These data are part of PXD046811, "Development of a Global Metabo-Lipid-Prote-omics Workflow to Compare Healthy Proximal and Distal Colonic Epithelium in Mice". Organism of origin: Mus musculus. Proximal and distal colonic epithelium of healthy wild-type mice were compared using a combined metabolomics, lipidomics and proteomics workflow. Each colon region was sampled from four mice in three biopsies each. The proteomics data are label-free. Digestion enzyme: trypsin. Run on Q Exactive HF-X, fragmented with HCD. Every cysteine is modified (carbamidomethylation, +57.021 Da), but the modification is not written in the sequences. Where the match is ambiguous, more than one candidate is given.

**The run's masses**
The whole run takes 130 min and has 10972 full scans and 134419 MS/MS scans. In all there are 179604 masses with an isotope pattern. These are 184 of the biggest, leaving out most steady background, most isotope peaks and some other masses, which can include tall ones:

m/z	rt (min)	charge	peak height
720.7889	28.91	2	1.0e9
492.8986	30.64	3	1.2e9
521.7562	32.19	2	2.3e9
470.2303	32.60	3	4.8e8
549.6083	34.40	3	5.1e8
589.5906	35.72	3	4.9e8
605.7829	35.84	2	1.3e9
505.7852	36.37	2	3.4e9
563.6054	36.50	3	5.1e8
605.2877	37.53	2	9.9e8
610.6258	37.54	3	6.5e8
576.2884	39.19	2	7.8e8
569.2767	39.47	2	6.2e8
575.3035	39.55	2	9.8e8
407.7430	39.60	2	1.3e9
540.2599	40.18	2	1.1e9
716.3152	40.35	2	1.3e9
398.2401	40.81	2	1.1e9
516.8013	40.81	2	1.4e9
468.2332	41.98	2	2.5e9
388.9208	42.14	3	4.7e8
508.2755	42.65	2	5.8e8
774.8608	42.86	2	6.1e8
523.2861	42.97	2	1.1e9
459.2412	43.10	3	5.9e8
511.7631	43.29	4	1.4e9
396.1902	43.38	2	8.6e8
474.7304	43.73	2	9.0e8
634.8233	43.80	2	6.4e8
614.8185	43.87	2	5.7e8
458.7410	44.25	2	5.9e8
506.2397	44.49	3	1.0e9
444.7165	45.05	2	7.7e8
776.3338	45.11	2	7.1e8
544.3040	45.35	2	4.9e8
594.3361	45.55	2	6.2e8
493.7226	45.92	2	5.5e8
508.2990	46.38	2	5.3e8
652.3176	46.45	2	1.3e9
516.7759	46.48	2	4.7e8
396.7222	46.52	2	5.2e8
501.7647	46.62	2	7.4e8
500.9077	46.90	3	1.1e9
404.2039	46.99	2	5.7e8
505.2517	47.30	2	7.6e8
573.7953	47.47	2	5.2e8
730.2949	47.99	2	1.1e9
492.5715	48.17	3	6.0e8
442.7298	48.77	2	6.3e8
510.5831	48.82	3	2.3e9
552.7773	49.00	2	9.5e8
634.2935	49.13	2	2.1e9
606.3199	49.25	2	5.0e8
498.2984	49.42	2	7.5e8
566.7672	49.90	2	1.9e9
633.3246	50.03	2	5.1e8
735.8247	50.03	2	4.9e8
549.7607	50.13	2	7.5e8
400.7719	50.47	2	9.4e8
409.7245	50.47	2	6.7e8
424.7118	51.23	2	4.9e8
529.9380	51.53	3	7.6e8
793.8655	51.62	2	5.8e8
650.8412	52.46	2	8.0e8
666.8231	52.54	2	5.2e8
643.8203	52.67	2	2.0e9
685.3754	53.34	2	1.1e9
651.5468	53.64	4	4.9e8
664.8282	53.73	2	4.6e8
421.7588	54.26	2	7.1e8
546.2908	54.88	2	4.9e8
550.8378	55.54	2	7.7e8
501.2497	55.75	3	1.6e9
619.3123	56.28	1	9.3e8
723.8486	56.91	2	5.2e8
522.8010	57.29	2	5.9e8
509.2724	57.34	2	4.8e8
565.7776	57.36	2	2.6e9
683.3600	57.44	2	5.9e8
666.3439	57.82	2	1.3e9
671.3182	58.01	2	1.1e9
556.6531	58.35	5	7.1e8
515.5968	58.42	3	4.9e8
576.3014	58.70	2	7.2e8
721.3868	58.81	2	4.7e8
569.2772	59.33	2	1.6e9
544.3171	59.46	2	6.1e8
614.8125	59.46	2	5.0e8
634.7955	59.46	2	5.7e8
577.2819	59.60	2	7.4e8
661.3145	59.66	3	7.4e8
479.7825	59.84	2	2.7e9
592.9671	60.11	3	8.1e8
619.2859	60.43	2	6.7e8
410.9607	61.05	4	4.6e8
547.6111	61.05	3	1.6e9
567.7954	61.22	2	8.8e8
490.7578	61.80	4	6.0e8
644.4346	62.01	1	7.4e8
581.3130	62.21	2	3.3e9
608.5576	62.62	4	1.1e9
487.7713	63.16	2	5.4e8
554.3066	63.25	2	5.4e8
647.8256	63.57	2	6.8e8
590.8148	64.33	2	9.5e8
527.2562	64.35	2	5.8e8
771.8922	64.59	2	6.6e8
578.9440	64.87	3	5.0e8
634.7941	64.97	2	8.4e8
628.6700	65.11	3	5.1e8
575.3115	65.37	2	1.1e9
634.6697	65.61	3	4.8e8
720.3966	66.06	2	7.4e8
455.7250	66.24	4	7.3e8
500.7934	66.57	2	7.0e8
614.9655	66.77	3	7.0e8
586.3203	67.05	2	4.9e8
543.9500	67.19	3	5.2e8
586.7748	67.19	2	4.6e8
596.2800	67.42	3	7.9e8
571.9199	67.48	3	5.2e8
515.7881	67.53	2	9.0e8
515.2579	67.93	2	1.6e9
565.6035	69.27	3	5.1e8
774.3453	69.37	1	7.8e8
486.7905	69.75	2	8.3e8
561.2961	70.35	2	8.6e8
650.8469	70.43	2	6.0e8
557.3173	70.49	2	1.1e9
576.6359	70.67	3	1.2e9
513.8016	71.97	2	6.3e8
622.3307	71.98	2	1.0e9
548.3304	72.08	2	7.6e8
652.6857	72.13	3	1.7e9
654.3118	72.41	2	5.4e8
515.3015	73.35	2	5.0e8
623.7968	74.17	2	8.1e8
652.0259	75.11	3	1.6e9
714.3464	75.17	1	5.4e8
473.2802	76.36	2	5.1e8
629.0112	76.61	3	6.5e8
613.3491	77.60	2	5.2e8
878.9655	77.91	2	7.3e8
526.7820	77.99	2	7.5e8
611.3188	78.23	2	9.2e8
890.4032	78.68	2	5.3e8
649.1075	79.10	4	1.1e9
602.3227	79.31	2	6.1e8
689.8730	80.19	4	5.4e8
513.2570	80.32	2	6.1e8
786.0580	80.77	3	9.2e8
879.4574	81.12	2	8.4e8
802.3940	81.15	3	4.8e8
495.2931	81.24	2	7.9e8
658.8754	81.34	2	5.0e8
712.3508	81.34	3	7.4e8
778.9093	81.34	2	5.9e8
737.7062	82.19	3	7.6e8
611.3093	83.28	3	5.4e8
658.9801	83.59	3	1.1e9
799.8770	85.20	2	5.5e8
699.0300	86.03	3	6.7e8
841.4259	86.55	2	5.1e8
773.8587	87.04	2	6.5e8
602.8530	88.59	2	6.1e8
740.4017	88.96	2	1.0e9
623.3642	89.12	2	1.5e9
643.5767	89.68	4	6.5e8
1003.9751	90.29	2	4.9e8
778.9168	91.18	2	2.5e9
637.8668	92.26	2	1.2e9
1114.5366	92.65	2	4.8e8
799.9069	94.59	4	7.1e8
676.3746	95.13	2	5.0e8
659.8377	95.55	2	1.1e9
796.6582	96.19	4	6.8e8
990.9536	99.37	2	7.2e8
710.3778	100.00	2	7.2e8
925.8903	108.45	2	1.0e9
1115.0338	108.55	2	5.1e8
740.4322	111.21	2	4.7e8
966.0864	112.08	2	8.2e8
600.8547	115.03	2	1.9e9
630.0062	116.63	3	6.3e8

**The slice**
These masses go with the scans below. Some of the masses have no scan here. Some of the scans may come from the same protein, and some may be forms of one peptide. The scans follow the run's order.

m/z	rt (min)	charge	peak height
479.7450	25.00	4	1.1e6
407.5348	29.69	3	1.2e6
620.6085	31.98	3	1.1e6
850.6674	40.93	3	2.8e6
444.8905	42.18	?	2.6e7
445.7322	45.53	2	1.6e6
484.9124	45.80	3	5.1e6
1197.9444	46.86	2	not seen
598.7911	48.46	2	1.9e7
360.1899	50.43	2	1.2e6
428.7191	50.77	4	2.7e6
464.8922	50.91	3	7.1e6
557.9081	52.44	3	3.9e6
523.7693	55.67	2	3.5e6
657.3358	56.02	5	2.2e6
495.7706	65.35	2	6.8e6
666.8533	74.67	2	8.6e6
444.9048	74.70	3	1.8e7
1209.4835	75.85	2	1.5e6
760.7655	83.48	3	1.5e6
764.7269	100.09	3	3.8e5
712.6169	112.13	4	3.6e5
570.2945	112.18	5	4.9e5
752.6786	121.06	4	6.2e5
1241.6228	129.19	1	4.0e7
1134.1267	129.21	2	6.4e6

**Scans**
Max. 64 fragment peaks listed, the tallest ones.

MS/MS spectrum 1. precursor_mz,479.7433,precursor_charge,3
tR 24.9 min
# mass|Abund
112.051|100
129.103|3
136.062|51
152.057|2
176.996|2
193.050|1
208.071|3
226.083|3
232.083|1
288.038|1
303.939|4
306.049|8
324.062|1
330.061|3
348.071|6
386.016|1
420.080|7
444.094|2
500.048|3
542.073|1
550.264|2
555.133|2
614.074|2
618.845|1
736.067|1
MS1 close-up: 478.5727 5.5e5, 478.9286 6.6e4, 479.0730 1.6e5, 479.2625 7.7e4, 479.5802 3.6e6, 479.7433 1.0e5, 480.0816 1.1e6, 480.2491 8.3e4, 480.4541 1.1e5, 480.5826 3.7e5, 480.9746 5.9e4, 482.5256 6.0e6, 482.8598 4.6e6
Putative IDs: unidentified

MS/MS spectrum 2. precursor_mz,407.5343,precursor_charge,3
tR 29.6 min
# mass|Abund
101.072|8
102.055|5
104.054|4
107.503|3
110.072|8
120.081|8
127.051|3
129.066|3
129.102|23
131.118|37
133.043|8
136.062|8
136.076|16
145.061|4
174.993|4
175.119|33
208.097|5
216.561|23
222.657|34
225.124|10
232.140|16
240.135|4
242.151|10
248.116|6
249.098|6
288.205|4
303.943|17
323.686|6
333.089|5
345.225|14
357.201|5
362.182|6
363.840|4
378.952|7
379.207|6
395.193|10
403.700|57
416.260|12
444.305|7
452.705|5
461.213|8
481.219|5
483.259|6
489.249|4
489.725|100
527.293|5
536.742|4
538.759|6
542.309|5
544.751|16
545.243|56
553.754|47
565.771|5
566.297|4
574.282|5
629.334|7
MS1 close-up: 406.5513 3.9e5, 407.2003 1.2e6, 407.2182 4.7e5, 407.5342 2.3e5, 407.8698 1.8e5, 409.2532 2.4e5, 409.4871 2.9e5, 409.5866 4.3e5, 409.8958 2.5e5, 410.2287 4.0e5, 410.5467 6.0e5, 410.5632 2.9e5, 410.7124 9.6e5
Putative IDs:
* LQGDCSDLRR isolated at M+1 - firm, 99%
Annotation: imm(Q) (101.072) | imm(C(cam)) (133.043) | y1 (175.119) | y3++ (222.657) | b2-NH3 (225.124) | b2 (242.151) | y5++ (323.686) | int(GDC) (333.089) | y6++ (403.700) | y3 (444.305) | y7-NH3++ (452.705) | y7++ (461.213) | y8++ (489.725) | y4-NH3 (542.309) | y9-H2O++ (544.751) | y9-NH3++ (545.243) | y9++ (553.754) | y5-NH3 (629.334)

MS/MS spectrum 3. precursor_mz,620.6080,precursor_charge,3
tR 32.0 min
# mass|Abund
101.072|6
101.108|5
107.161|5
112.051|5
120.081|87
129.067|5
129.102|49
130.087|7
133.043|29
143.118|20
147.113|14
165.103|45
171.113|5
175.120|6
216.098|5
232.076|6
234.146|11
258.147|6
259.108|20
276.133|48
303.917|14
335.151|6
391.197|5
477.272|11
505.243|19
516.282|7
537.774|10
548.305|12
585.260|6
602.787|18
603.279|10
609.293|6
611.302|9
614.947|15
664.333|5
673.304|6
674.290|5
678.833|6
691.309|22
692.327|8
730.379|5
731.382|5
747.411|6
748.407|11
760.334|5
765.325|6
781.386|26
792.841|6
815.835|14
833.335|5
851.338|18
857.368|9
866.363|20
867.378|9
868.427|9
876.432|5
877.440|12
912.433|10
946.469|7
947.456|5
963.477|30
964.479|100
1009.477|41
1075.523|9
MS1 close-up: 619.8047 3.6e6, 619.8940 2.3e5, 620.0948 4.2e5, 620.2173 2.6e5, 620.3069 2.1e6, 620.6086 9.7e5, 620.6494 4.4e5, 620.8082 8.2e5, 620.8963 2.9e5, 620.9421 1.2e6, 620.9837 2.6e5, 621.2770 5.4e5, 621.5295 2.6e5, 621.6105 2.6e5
Putative IDs:
* KTTCEACPMGYREEK - firm, 99%
Annotation: a1 (101.108) | y1-H2O (129.102) | y1-NH3 (130.087) | imm(C(cam)) (133.043) | y1 (147.113) | y2-H2O (258.147) | y6++ (391.197) | y8++ (505.243) | y9++ (585.260) | b6-H2O (673.304) | b6-NH3 (674.290) | b6 (691.309) | y12++ (765.325) | y6 (781.386) | b13++ (792.841) | y13++ (815.835) | b7-H2O (833.335) | b7 (851.338) | b14++ (857.368) | y14++ (866.363) | y7 (912.433) | y8 (1009.477)

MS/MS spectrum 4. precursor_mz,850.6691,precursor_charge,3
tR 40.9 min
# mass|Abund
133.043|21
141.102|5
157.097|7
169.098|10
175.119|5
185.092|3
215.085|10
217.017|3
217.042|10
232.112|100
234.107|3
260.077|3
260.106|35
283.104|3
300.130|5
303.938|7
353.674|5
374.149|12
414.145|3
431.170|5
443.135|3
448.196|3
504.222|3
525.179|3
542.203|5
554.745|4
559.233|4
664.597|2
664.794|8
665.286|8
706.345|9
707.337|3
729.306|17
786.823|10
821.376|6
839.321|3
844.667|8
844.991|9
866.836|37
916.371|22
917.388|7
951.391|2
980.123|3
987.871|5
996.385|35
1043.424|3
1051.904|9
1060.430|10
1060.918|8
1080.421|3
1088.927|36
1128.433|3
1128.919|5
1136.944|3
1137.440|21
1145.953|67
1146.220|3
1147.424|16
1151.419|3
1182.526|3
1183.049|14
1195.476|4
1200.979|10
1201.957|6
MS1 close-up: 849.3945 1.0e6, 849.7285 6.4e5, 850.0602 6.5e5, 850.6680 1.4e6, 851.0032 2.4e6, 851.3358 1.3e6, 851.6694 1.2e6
Putative IDs:
* CVNGQCVCDEGYTGEDCSQRR - firm, 99%
Annotation: a1 (133.043) | y1 (175.119) | a2 (232.112) | b2 (260.106) | int(NGQ) (300.130) | y5++ (353.674) | b3 (374.149) | b4-NH3 (414.145) | b4 (431.170) | y8++ (504.222) | b5-NH3 (542.203) | y9++ (554.745) | b5 (559.233) | y11++ (664.794) | y5 (706.345) | y12++ (729.306) | y13++ (786.823) | y6 (821.376) | parent-H2O+++ (844.667) | parent-NH3+++ (844.991) | y14++ (866.836) | y15++ (916.371) | y16-NH3++ (987.871) | y16++ (996.385) | y17-NH3++ (1051.904) | y18-NH3++ (1080.421) | y18++ (1088.927) | y19-H2O++ (1136.944) | y19-NH3++ (1137.440) | y19++ (1145.953) | y20++ (1195.476)

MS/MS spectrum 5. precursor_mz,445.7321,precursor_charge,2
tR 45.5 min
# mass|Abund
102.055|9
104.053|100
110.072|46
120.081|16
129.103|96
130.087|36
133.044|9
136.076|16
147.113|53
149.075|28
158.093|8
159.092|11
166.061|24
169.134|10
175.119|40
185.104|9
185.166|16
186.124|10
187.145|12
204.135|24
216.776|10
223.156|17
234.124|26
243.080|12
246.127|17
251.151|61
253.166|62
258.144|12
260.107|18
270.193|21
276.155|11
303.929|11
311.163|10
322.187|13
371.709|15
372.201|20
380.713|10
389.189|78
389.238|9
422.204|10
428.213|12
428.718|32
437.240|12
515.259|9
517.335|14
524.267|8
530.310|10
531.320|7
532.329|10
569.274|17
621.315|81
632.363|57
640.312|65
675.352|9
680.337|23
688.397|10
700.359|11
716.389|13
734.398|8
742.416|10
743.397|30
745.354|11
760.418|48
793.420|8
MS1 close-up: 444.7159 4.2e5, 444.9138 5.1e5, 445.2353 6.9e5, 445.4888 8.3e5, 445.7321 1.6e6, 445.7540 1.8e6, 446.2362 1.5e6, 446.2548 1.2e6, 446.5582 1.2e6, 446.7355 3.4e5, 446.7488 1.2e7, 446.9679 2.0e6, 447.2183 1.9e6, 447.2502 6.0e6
Putative IDs:
* LHAFSMGK - firm, 99%
Annotation: imm(M) (104.053) | imm(H) (110.072) | imm(F) (120.081) | y1-H2O (129.103) | y1-NH3 (130.087) | y1 (147.113) | y2-H2O (186.124) | y2 (204.135) | a2 (223.156) | b2 (251.151) | b3 (322.187) | y7++ (389.189) | y4 (422.204) | y5 (569.274) | y6 (640.312)

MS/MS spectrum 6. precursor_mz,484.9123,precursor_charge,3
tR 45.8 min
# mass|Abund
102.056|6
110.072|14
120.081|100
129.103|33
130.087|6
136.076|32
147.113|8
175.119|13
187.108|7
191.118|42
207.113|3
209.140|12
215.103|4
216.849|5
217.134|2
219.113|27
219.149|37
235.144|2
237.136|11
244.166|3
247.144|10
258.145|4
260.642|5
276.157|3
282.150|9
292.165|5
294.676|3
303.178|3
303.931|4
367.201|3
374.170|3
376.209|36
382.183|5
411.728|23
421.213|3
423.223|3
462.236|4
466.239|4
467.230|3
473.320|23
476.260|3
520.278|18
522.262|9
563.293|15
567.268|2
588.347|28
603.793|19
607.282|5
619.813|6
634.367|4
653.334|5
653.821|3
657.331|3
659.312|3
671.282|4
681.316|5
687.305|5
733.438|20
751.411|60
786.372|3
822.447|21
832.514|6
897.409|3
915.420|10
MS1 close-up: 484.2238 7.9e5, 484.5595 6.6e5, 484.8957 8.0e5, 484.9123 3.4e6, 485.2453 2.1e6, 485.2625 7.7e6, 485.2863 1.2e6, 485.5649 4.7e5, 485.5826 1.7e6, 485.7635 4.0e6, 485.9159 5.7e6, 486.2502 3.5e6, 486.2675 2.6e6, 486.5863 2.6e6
Putative IDs:
* FVYKEEHPFEK - firm, 99%
Annotation: imm(E) (102.056) | imm(H) (110.072) | imm(F) (120.081) | y1-H2O (129.103) | y1-NH3 (130.087) | imm(Y) (136.076) | y1 (147.113) | a2 (219.149) | b2 (247.144) | y2-H2O (258.145) | y4++ (260.642) | y2 (276.157) | int(PFE) (374.170) | y3 (423.223) | b7++ (467.230) | y4 (520.278) | y8++ (522.262) | y9++ (603.793) | y10++ (653.334) | y5 (657.331) | y6 (786.372) | y7-H2O (897.409) | y7 (915.420)

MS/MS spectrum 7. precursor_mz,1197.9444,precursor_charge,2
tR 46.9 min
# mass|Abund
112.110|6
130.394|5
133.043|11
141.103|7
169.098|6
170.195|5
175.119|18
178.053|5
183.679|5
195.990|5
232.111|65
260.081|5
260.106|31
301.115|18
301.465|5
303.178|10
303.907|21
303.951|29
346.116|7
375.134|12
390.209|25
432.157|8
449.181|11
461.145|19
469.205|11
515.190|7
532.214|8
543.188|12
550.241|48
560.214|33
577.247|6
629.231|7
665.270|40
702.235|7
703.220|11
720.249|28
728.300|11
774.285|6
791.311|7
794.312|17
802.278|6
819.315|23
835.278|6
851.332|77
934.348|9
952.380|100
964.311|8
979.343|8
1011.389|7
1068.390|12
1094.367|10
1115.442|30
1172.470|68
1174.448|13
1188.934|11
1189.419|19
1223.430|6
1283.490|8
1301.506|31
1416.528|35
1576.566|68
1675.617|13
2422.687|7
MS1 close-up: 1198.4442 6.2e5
Relative to scan 4, this peptide measures about 155.11 Da lighter. Recurring here: that scan's b2 and y1. Moved by the same mass, divided by the ion's charge: that scan's y19++ to 1068.390 (y18++ here).
Putative IDs:
* CVN(deam)GQCVCDEGYTGEDCSQR - firm, 99%
Annotation: a1 (133.043) | y1 (175.119) | a2 (232.111) | b2 (260.106) | int(N(deam)GQ) (301.115) | y2 (303.178) | int(GQC) (346.116) | b3 (375.134) | y3 (390.209) | b4 (432.157) | int(N(deam)GQC) (461.145) | b5-NH3 (543.188) | y4 (550.241) | b5 (560.214) | y5 (665.270) | b6-H2O (702.235) | b6-NH3 (703.220) | b6 (720.249) | y6 (794.312) | b7-NH3 (802.278) | b7 (819.315) | y7 (851.332) | y8 (952.380) | b8 (979.343) | y18++ (1068.390) | b9 (1094.367) | y9 (1115.442) | y10 (1172.470) | parent-H2O++ (1188.934) | parent-NH3++ (1189.419) | y11-H2O (1283.490) | y11 (1301.506) | y12 (1416.528) | y13 (1576.566) | y14 (1675.617)

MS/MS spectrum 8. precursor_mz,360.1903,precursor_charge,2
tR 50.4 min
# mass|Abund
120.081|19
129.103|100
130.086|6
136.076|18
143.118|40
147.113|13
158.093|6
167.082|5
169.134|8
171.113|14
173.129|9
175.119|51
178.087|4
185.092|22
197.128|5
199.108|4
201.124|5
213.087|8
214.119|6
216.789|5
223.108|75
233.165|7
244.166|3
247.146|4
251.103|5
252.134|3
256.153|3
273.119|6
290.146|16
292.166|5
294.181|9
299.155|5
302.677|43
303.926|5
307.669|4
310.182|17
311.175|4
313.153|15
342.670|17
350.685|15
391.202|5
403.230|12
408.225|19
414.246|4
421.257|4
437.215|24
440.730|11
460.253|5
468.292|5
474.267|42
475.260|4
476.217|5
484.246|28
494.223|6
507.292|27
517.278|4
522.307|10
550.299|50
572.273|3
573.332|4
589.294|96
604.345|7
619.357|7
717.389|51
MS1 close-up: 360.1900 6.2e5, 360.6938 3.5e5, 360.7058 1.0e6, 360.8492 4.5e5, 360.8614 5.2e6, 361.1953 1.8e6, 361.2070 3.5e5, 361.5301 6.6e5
Putative IDs:
* SPSFGPK - fair, 80%
Annotation: imm(F) (120.081) | y1-H2O (129.103) | y1-NH3 (130.086) | y1 (147.113) | b2-H2O (167.082) | b2 (185.092) | y2 (244.166) | y6-H2O++ (307.669) | b5 (476.217) | y5-H2O (517.278)
Probable co-eluting peptide: ISYKDALDR [z=3] - y1 (175.119) | b2 (201.124) | y2 (290.146) | y3 (403.230) | y4 (474.267) | y5 (589.294) | y6 (717.389)

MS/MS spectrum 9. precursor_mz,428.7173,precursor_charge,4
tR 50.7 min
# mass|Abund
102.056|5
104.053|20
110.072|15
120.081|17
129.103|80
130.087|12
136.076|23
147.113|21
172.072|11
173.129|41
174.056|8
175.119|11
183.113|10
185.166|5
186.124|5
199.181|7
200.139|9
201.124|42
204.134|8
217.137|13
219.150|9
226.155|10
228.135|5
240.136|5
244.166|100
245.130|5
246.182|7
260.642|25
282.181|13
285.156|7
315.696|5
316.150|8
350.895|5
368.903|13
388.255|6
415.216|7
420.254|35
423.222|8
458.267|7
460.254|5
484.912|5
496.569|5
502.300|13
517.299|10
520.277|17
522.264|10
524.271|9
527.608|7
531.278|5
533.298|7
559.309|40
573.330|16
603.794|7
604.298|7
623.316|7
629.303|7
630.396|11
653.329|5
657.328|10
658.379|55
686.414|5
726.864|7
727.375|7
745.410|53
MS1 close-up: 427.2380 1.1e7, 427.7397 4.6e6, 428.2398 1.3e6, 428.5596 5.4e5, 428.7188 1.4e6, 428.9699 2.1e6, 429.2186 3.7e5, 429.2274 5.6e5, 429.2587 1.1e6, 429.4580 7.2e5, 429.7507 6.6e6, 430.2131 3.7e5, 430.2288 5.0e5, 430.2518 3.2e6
Relative to scan 6, the neutral mass is about 259.13 Da heavier. Recurring here: that scan's y1, y3, y4, y4++, y8++, y9++ and y10++.
Putative IDs:
* MKFVYKEEHPFEK - firm, 99%
Annotation: imm(E) (102.056) | imm(M) (104.053) | imm(H) (110.072) | imm(F) (120.081) | y1-H2O (129.103) | y1-NH3 (130.087) | imm(Y) (136.076) | y1 (147.113) | b4-NH3++ (245.130) | y4++ (260.642) | y3 (423.222) | y11+++ (484.912) | y4 (520.277) | y8++ (522.264) | y12+++ (527.608) | y9++ (603.794) | y9++ isotope (604.298) | y10++ (653.329) | y11++ (726.864)

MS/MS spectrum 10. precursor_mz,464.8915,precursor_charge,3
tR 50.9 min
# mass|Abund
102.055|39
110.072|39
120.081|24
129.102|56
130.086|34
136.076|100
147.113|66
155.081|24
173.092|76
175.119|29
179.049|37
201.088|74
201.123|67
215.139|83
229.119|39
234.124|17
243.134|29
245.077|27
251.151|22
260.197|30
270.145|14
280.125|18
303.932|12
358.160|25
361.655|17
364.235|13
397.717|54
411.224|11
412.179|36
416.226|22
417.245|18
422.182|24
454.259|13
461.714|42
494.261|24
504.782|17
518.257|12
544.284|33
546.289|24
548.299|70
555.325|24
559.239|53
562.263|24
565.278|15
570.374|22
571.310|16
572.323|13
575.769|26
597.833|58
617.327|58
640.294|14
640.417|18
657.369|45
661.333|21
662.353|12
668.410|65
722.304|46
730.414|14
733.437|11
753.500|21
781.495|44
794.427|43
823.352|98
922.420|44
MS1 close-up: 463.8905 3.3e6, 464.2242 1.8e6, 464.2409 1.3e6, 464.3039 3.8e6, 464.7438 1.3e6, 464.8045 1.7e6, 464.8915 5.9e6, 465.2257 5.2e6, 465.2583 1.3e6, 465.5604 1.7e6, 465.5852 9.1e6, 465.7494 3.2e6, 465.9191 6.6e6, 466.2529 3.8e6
Putative IDs:
* LEDIVTYHCSR - firm, 99%
Annotation: imm(E) (102.055) | imm(H) (110.072) | imm(Y) (136.076) | y1 (175.119) | a2 (215.139) | b2 (243.134) | y4++ (280.125) | b3 (358.160) | y5++ (361.655) | y6++ (412.179) | y3 (422.182) | y7++ (461.714) | y8++ (518.257) | y4 (559.239) | y9++ (575.769) | y10++ (640.294) | y5 (722.304) | y6 (823.352) | y7 (922.420)
Probable co-eluting peptide: AEVSTIHLQSPGR [z=3] - b2 (201.088) | y4 (416.226) | y5 (544.284) | y6 (657.369) | y7 (794.427)

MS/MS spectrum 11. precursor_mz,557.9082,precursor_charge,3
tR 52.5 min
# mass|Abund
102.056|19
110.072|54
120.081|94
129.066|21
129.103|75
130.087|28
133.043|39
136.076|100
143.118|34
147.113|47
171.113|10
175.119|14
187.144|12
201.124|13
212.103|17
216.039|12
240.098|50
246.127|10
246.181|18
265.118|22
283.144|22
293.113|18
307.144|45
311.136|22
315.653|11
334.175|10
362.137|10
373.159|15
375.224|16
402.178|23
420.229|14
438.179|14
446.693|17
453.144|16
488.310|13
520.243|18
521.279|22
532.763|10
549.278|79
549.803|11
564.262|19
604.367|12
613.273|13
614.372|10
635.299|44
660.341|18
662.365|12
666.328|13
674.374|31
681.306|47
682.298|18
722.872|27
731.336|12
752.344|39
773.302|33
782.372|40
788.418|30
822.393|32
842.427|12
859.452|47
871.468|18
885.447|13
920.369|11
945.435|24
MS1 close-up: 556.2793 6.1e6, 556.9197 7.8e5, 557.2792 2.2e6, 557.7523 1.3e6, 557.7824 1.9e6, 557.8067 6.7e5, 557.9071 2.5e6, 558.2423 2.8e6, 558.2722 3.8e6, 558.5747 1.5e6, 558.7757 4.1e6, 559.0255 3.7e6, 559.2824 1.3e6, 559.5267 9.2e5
Putative IDs:
* TYHPNCFACTICK - firm, 99%
Annotation: imm(H) (110.072) | imm(F) (120.081) | y1-H2O (129.103) | y1-NH3 (130.087) | imm(C(cam)) (133.043) | imm(Y) (136.076) | y1 (147.113) | b2 (265.118) | y2 (307.144) | b3 (402.178) | y3 (420.229) | y4 (521.279) | b5 (613.273) | y5 (681.306) | y6 (752.344) | b6 (773.302) | b7 (920.369)

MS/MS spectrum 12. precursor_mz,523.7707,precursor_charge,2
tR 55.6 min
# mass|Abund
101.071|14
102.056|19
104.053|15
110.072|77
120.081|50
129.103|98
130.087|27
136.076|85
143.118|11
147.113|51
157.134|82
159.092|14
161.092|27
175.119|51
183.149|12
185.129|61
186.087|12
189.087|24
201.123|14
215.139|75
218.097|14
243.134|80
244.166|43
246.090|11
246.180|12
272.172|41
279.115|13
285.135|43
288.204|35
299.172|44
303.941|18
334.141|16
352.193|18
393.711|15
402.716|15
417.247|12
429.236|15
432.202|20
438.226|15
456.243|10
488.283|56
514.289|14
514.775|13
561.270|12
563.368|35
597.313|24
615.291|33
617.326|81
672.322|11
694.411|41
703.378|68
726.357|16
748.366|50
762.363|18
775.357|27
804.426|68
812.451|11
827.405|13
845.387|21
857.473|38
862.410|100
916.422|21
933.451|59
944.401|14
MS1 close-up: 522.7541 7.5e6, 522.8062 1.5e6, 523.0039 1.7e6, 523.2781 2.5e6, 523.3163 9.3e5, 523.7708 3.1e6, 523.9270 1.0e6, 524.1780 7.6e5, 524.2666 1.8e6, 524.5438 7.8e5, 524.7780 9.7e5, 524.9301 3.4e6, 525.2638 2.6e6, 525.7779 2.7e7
Putative IDs:
* LANMEAEIR - firm, 99%
Annotation: imm(E) (102.056) | imm(M) (104.053) | a2 (157.134) | y1 (175.119) | b2 (185.129) | y2 (288.204) | b3 (299.172) | y3 (417.247) | y4 (488.283) | y5 (617.326) | y6 (748.366) | y7-NH3 (845.387) | y7 (862.410) | y8-NH3 (916.422) | y8 (933.451)

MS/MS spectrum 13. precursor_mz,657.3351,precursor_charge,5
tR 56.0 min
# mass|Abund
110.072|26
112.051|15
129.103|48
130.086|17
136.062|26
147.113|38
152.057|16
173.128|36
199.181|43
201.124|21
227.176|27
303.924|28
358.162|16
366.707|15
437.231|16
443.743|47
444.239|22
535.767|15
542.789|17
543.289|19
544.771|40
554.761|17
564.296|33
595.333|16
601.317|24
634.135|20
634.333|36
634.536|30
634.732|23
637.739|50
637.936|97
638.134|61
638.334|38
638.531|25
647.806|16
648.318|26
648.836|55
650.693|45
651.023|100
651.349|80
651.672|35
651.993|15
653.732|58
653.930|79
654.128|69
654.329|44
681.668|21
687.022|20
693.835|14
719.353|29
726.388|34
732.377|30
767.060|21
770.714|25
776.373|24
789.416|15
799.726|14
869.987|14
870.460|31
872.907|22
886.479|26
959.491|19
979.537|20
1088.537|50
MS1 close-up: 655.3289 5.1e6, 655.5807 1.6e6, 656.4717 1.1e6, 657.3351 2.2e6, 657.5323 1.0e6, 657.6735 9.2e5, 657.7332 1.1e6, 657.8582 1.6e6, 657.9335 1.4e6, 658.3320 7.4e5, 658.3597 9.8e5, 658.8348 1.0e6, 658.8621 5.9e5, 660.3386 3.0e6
Putative IDs:
* LRPTRTS(ph)SESIYSRPGSSIPGSPGHTIYAK - speculative, 30%
* LRPTRTSS(ph)ESIYSRPGSSIPGSPGHTIYAK - speculative, 20%
* LRPTRT(ph)SSESIYSRPGSSIPGSPGHTIYAK - speculative, 5%
* LRPT(ph)RTSSESIYSRPGSSIPGSPGHTIYAK - speculative, 5%
The doubt is over which residue is modified.
Annotation, assuming the first: imm(H) (110.072) | y1-H2O (129.103) | y1-NH3 (130.086) | y1 (147.113) | y2-NH3 (201.124) | y6++ (366.707) | y8++ (443.743) | b9++ (554.761) | y11++ (564.296) | parent-H3PO4^5 (637.739) | parent-H3PO4^5 isotope (637.936) | parent-H3PO4^5 2nd isotope (638.134) | parent-H3PO4^5 3rd isotope (638.334) | parent-H2O^5 (653.732) | parent-NH3^5 (653.930) | parent-NH3^5 isotope (654.128) | parent-NH3^5 2nd isotope (654.329) | b18+++ (681.668) | b19+++ (719.353) | b21+++ (770.714) | b22+++ (799.726) | y8 (886.479)

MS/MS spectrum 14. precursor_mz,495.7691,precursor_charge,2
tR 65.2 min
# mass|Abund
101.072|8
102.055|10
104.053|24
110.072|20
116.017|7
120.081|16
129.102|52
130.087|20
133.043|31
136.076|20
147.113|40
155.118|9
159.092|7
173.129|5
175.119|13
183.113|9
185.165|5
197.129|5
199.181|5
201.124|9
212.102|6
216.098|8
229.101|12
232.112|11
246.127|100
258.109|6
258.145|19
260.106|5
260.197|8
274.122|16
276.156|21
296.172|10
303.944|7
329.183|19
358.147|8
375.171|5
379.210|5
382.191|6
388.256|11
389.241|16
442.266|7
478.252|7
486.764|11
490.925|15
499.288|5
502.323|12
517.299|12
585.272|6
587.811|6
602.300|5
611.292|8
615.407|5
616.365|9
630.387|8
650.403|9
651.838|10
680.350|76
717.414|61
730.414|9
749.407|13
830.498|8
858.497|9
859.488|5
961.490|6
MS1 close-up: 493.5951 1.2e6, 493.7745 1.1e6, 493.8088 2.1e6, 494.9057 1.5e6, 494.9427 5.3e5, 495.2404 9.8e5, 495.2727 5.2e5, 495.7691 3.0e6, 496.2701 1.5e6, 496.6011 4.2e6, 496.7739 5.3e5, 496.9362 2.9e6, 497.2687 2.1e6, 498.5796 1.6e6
Putative IDs:
* CLTNLIEK - firm, 99%
Annotation: imm(E) (102.055) | y1-H2O (129.102) | y1-NH3 (130.087) | a1 (133.043) | y1 (147.113) | int(TN) (216.098) | a2 (246.127) | y2-H2O (258.145) | b2 (274.122) | y2 (276.156) | int(LTN) (329.183) | b3 (375.171) | y3 (389.241) | int(LTNL) (442.266) | parent-H2O++ (486.764) | y4 (502.323) | b5-NH3 (585.272) | b5 (602.300) | y5 (616.365) | y6 (717.414) | y7 (830.498)

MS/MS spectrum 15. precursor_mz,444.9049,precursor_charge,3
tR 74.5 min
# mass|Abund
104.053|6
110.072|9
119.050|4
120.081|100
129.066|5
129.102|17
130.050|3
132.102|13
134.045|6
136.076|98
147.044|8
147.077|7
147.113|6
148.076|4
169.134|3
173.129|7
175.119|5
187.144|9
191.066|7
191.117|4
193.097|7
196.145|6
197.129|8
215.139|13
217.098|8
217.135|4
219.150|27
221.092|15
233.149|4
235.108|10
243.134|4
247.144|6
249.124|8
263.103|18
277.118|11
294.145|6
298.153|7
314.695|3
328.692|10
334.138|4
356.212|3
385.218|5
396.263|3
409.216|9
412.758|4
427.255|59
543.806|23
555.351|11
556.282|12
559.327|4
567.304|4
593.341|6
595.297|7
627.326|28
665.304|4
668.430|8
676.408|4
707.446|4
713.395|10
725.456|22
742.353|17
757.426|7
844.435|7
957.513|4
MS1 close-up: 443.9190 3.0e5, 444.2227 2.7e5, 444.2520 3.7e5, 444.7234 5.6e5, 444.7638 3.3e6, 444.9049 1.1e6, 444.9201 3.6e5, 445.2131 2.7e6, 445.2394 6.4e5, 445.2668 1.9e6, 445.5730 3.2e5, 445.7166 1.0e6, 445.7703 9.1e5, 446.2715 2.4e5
Putative IDs:
* VFELMTNLHTK - firm, 99%
Annotation: imm(M) (104.053) | imm(H) (110.072) | imm(F) (120.081) | y1-H2O (129.102) | y1 (147.113) | a2 (219.150) | b2 (247.144) | y3 (385.218) | y6 (713.395) | y7 (844.435) | y8 (957.513)
Probable co-eluting peptide: YGLKPPTL [z=2] - y1 (132.102) | b2 (221.092) | y2 (233.149) | y4 (427.255) | y5 (555.351) | b5 (559.327) | y6 (668.430) | y7 (725.456) | b7 (757.426)

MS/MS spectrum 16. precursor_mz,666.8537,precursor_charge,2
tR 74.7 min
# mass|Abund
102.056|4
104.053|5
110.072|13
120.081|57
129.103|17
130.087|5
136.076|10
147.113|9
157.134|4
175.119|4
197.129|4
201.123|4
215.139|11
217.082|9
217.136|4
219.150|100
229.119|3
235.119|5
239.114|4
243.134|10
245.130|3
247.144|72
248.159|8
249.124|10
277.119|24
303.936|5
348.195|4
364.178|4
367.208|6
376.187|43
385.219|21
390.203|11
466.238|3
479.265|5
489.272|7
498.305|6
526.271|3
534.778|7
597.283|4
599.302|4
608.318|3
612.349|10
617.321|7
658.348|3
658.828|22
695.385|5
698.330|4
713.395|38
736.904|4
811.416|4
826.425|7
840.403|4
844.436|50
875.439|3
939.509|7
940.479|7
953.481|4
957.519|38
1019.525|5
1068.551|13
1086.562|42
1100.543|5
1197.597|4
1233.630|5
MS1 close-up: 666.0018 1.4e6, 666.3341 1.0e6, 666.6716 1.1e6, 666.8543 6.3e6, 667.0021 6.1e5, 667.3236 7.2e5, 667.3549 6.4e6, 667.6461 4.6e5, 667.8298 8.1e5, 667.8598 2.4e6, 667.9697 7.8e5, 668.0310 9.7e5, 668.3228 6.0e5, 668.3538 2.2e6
Same neutral mass as scan 15, at another charge and at about the same time. Shared peaks include scan 15's b2, y1, y3, y6, y7 and y8.
Putative IDs:
* VFELMTNLHTK - firm, 99%
Annotation: imm(E) (102.056) | imm(M) (104.053) | imm(H) (110.072) | imm(F) (120.081) | y1-H2O (129.103) | y1-NH3 (130.087) | y1 (147.113) | int(EL-CO) (215.139) | int(LM-CO) (217.136) | a2 (219.150) | int(HT) (239.114) | int(EL) (243.134) | int(LM) (245.130) | b2 (247.144) | y2 (248.159) | int(FE-CO) (249.124) | int(FE) (277.119) | a3 (348.195) | y3-H2O (367.208) | b3 (376.187) | y3 (385.219) | int(FEL) (390.203) | int(TNLH) (466.238) | y8++ (479.265) | b4 (489.272) | y4 (498.305) | y9-H2O++ (534.778) | y10-H2O++ (608.318) | y5 (612.349) | y10++ (617.321) | y6-H2O (695.385) | y6 (713.395) | y7-H2O (826.425) | y7 (844.436) | y8-H2O (939.509) | y8 (957.519) | y9-H2O (1068.551) | y9 (1086.562) | y10 (1233.630)

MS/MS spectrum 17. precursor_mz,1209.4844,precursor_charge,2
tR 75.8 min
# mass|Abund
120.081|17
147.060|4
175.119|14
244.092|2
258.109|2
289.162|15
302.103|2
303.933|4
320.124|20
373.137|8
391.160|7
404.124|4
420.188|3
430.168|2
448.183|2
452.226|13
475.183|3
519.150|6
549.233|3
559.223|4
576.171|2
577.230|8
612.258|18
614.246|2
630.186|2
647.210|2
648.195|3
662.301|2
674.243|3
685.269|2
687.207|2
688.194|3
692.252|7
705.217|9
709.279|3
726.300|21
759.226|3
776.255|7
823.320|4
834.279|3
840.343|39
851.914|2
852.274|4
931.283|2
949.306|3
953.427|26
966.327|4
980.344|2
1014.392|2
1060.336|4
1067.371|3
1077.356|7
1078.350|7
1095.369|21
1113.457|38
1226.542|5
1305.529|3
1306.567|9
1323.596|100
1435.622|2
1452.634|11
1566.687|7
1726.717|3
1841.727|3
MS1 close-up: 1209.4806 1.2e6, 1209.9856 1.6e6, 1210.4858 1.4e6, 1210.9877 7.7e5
Putative IDs:
* DGFAGEDCNEPLCLNNCYNR - firm, 99%
Annotation: imm(F) (120.081) | y1 (175.119) | int(NE) (244.092) | int(AGE) (258.109) | y2 (289.162) | b3 (320.124) | int(AGED) (373.137) | b4 (391.160) | int(CNE) (404.124) | a5 (420.188) | b5 (448.183) | y3 (452.226) | int(EDCN) (519.150) | a6 (549.233) | b6 (577.230) | y4 (612.258) | y10++ (662.301) | b7-H2O (674.243) | b7 (692.252) | y5-NH3 (709.279) | y5 (726.300) | y6-NH3 (823.320) | b8-H2O (834.279) | y6 (840.343) | b9-NH3 (949.306) | y7 (953.427) | b9 (966.327) | a10 (1067.371) | b10-H2O (1077.356) | b10-NH3 (1078.350) | b10 (1095.369) | y8 (1113.457) | y9 (1226.542) | y10-NH3 (1306.567) | y10 (1323.596) | y11-NH3 (1435.622) | y11 (1452.634) | y12 (1566.687) | y13 (1726.717) | y14 (1841.727)

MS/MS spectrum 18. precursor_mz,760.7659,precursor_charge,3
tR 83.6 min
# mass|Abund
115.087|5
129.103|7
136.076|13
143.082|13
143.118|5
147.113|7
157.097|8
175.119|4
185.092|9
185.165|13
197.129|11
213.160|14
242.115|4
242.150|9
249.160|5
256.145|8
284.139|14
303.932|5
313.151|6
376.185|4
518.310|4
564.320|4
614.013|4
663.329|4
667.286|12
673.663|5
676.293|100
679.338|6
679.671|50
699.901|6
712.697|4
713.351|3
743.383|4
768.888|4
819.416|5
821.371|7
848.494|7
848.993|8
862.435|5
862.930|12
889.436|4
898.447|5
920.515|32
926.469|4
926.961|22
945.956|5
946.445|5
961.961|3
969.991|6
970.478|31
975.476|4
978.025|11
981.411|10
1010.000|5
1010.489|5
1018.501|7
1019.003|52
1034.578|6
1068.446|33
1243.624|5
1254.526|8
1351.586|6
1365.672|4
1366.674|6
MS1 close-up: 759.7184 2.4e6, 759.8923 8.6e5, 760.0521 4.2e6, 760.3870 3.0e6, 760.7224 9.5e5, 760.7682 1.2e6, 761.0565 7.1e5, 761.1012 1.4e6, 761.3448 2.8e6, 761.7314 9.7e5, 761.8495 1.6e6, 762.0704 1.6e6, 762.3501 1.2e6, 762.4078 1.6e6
Putative IDs:
* VLIDPSSGLPNRLPPGAVPPGAR - tentative, 60%
Annotation: y1 (175.119) | a2 (185.165) | b2 (213.160) | y14++ (699.901) | y19++ (920.515) | y20++ (978.025) | y21++ (1034.578)
Probable co-eluting peptide: AAVPSGASTGIYEALELRDNDK [z=3] - b2 (143.082) | y1 (147.113) | b3 (242.150) | y3 (376.185) | y7 (889.436) | y11 (1365.672)

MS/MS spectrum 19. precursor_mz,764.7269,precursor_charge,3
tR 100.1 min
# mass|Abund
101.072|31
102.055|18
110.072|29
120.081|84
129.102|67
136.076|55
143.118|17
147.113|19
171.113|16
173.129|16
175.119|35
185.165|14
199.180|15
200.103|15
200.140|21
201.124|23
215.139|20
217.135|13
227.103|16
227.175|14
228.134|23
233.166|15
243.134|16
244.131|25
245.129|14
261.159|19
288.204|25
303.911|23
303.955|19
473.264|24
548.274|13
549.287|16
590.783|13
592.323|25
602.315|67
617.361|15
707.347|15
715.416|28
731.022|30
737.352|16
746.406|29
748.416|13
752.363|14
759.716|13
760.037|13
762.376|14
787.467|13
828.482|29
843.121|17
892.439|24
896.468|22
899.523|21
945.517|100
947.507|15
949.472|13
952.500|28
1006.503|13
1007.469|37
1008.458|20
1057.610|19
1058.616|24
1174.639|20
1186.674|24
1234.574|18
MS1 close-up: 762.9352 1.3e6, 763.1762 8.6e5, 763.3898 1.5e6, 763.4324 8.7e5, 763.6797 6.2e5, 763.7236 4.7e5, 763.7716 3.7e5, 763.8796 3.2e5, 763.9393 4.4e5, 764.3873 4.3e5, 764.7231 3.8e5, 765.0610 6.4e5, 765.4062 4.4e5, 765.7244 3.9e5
Putative IDs:
* HGGAVGIDGQDVQLPFLQGDLR - good, 90%
Annotation: imm(Q) (101.072) | imm(H) (110.072) | imm(F) (120.081) | y1 (175.119) | int(GAV) (228.134) | y2 (288.204) | y8++ (473.264) | b7 (592.323) | b8 (707.347) | b10 (892.439) | y8 (945.517) | b11 (1007.469) | y9 (1058.616) | y10 (1186.674) | b13 (1234.574)

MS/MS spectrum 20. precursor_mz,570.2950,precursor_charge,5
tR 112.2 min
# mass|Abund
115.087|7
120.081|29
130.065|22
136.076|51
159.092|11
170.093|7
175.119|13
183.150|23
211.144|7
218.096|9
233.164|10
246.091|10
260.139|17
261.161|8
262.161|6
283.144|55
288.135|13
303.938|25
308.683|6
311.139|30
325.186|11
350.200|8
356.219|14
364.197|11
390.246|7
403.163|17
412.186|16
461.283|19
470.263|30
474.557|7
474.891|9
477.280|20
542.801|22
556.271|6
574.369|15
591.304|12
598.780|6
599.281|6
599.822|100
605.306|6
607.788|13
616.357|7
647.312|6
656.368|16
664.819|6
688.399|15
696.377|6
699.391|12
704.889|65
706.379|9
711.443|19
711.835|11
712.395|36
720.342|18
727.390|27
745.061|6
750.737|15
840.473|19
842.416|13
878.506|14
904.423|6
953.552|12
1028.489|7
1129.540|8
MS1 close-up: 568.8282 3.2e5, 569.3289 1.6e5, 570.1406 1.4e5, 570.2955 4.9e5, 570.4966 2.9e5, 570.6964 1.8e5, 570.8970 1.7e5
Putative IDs:
* YFTWDPTRFPQPLNMLEHLASKR - firm, 99%
Annotation: imm(F) (120.081) | imm(Y) (136.076) | imm(W) (159.092) | y1 (175.119) | int(PL-CO) (183.150) | int(PL) (211.144) | int(NM-CO) (218.096) | int(NM) (246.091) | int(TW-CO) (260.139) | a2 (283.144) | int(TW) (288.135) | b2 (311.139) | int(PLN) (325.186) | y6++ (356.219) | y3 (390.246) | int(TWD) (403.163) | b3 (412.186) | y4 (461.283) | y12+++ (470.263) | y8++ (477.280) | y9++ (542.801) | y5 (574.369) | y10-NH3++ (591.304) | b9-H2O++ (598.780) | b9-H2O++ isotope (599.281) | y10++ (599.822) | b9++ (607.788) | b10-H2O++ (647.312) | y11++ (656.368) | y12-NH3++ (696.377) | y12++ (704.889) | b11-NH3++ (711.835) | y18+++ (712.395) | b11++ (720.342) | int(PTRFPQ) (727.390) | y19+++ (750.737) | y7 (840.473) | y8 (953.552)

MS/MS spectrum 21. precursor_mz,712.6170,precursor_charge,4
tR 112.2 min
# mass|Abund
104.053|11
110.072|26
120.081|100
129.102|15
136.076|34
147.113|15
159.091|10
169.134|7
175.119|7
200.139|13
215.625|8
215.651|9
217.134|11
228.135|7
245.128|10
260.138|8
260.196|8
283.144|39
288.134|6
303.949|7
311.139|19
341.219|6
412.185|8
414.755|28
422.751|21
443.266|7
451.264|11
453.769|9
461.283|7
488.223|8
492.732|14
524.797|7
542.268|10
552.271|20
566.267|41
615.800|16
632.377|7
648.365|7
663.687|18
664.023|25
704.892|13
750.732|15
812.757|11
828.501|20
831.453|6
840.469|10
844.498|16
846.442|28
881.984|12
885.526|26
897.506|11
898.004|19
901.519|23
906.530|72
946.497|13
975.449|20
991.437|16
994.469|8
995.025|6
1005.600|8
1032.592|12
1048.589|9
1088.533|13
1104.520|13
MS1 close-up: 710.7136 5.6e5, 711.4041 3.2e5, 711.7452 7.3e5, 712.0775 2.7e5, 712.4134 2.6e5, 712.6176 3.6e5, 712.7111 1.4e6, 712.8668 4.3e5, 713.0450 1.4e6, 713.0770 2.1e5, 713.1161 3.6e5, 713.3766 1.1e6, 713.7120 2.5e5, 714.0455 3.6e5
Same neutral mass as scan 20, at another charge and at about the same time. The peaks in common include scan 20's b2, b3, y1, y4, y7, y12++ and y19+++.
Putative IDs:
* YFTWDPTRFPQPLNMLEHLASKR - good, 90%
Annotation: imm(M) (104.053) | imm(H) (110.072) | imm(F) (120.081) | imm(Y) (136.076) | imm(W) (159.091) | y1 (175.119) | a2 (283.144) | b2 (311.139) | b3 (412.185) | y4 (461.283) | y12++ (704.892) | y19+++ (750.732) | y20+++ (812.757) | y7 (840.469) | y21+++ (846.442) | y15-H2O++ (881.984)

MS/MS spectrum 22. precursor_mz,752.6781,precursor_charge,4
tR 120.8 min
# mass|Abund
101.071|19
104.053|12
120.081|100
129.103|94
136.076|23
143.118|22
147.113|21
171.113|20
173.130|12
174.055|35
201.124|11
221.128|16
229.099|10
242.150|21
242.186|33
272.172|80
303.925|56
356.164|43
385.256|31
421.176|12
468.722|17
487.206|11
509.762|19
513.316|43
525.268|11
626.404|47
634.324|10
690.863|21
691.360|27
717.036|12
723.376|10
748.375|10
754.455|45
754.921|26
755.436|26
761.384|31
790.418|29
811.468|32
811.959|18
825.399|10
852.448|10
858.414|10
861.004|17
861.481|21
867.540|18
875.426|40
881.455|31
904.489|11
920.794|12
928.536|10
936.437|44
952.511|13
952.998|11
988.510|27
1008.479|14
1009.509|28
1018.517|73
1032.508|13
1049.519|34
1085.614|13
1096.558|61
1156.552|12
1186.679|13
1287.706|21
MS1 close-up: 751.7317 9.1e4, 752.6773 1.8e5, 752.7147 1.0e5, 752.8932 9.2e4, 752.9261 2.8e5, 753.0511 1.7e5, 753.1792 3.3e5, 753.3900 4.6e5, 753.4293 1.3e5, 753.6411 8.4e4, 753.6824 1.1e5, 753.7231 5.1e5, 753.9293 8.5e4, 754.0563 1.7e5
Putative IDs:
* LKPEIKDVTEQLNLVTTW(diox)LQLQIPR - good, 90%
Annotation: imm(Q) (101.071) | b2 (242.186) | y2 (272.172) | y3 (385.256) | int(TTW(diox)) (421.176) | y4 (513.316) | y5 (626.404) | y6 (754.455) | b13++ (754.921) | b14++ (811.468) | b15++ (861.004) | y7 (867.540) | y8 (1085.614) | y10 (1287.706)

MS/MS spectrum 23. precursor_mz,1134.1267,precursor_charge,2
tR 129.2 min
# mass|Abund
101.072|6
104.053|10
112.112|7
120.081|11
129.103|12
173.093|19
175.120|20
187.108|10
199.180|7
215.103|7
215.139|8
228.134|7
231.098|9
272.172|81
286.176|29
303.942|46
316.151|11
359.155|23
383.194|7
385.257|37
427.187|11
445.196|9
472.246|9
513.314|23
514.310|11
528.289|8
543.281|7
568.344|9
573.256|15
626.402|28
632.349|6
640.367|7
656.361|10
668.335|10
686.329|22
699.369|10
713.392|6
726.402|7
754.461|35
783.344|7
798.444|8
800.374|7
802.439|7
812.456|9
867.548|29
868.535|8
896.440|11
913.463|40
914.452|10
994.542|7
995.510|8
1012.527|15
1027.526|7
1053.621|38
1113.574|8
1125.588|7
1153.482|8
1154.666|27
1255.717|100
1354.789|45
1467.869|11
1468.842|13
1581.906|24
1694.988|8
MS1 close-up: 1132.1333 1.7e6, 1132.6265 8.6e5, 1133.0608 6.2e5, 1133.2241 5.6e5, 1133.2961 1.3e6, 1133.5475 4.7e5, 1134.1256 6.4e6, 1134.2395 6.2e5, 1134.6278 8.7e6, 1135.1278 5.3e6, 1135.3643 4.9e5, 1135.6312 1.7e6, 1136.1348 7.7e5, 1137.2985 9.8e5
Relative to scan 22, this peptide measures about 740.44 Da lighter. Shared peaks include that scan's y2, y3, y4, y5, y6 and y7.
Putative IDs:
* DVTEQLNLVTTWLQLQIPR - firm, 99%
Annotation: imm(Q) (101.072) | y1 (175.120) | a2 (187.108) | b2 (215.103) | int(LN) (228.134) | int(TE) (231.098) | y2 (272.172) | b3 (316.151) | int(TEQ) (359.155) | y3 (385.257) | b4-H2O (427.187) | b4 (445.196) | y4 (513.314) | b5 (573.256) | y5 (626.402) | b6-H2O (668.335) | b6 (686.329) | y6 (754.461) | b7-NH3 (783.344) | b7 (800.374) | y7 (867.548) | b8-NH3 (896.440) | b8 (913.463) | b9-NH3 (995.510) | b9 (1012.527) | y8 (1053.621) | b10 (1113.574) | parent-NH3++ (1125.588) | y9 (1154.666) | y10 (1255.717) | y11 (1354.789) | y12 (1467.869) | y13 (1581.906) | y14 (1694.988)

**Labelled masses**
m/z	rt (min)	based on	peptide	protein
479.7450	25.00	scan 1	unknown	-
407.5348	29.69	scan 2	LQGDCSDLRR isolated at M+1	Vwf
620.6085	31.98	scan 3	KTTCEACPMGYREEK	Vwf
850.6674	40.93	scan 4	CVNGQCVCDEGYTGEDCSQRR	Tnc
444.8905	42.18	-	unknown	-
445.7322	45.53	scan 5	LHAFSMGK	Mbl1
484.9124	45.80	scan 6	FVYKEEHPFEK	Gabarap
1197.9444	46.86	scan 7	CVN(deam)GQCVCDEGYTGEDCSQR	Tnc
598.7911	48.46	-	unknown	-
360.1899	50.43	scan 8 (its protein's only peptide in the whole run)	SPSFGPK (uncertain)	Slitrk6, if the peptide is right (rests on one peptide)
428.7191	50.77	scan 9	MKFVYKEEHPFEK	Gabarap
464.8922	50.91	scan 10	LEDIVTYHCSR	Cfb
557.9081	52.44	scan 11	TYHPNCFACTICK	Ablim1
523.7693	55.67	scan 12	LANMEAEIR	Mbl1
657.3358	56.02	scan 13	LRPTRTS(ph)SESIYSRPGSSIPGSPGHTIYAK (only a guess)	a variant or close relative of Ablim1, if the peptide is right
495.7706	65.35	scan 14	CLTNLIEK	Cfb
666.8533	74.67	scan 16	VFELMTNLHTK	Psme1
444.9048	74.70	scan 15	VFELMTNLHTK	Psme1
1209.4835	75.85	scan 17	DGFAGEDCNEPLCLNNCYNR	Tnc
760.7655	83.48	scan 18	VLIDPSSGLPNRLPPGAVPPGAR (uncertain)	Psmf1, if the peptide is right
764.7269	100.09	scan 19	HGGAVGIDGQDVQLPFLQGDLR	Vwf
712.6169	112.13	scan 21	YFTWDPTRFPQPLNMLEHLASKR	Ganab
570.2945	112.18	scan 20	YFTWDPTRFPQPLNMLEHLASKR	Ganab
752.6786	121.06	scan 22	LKPEIKDVTEQLNLVTTW(diox)LQLQIPR	Psme1
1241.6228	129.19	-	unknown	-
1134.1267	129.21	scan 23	DVTEQLNLVTTWLQLQIPR	Psme1

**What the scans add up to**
- Scans 2, 3 and 19: 3 peptides of von Willebrand factor (Vwf, Q8CIZ8). These scans cover residues 460-481, 555-564 and 2621-2635 of its 2813 residues.
- Scans 4, 7 and 17: 3 peptides of Tenascin (Tnc, Q80YX1). These scans cover residues 272-291 and 418-438 of its 2110 residues.
- Scans 5 and 12: 2 peptides of Mannose-binding protein A (Mbl1, P39039). These scans cover residues 96-104 and 116-123 of its 239 residues.
- Scans 6 and 9: 2 peptides of Gamma-aminobutyric acid receptor-associated protein (Gabarap, Q9DCD6). These scans cover residues 1-13 of its 117 residues.
- Scans 10 and 14: 2 peptides of Complement factor B (Cfb, P04186). These scans cover residues 180-190 and 289-296 of its 761 residues.
- Scans 15, 16, 22 and 23: 3 peptides of Proteasome activator complex subunit 1 (Psme1, P97371). These scans cover residues 117-141 and 156-166 of its 249 residues.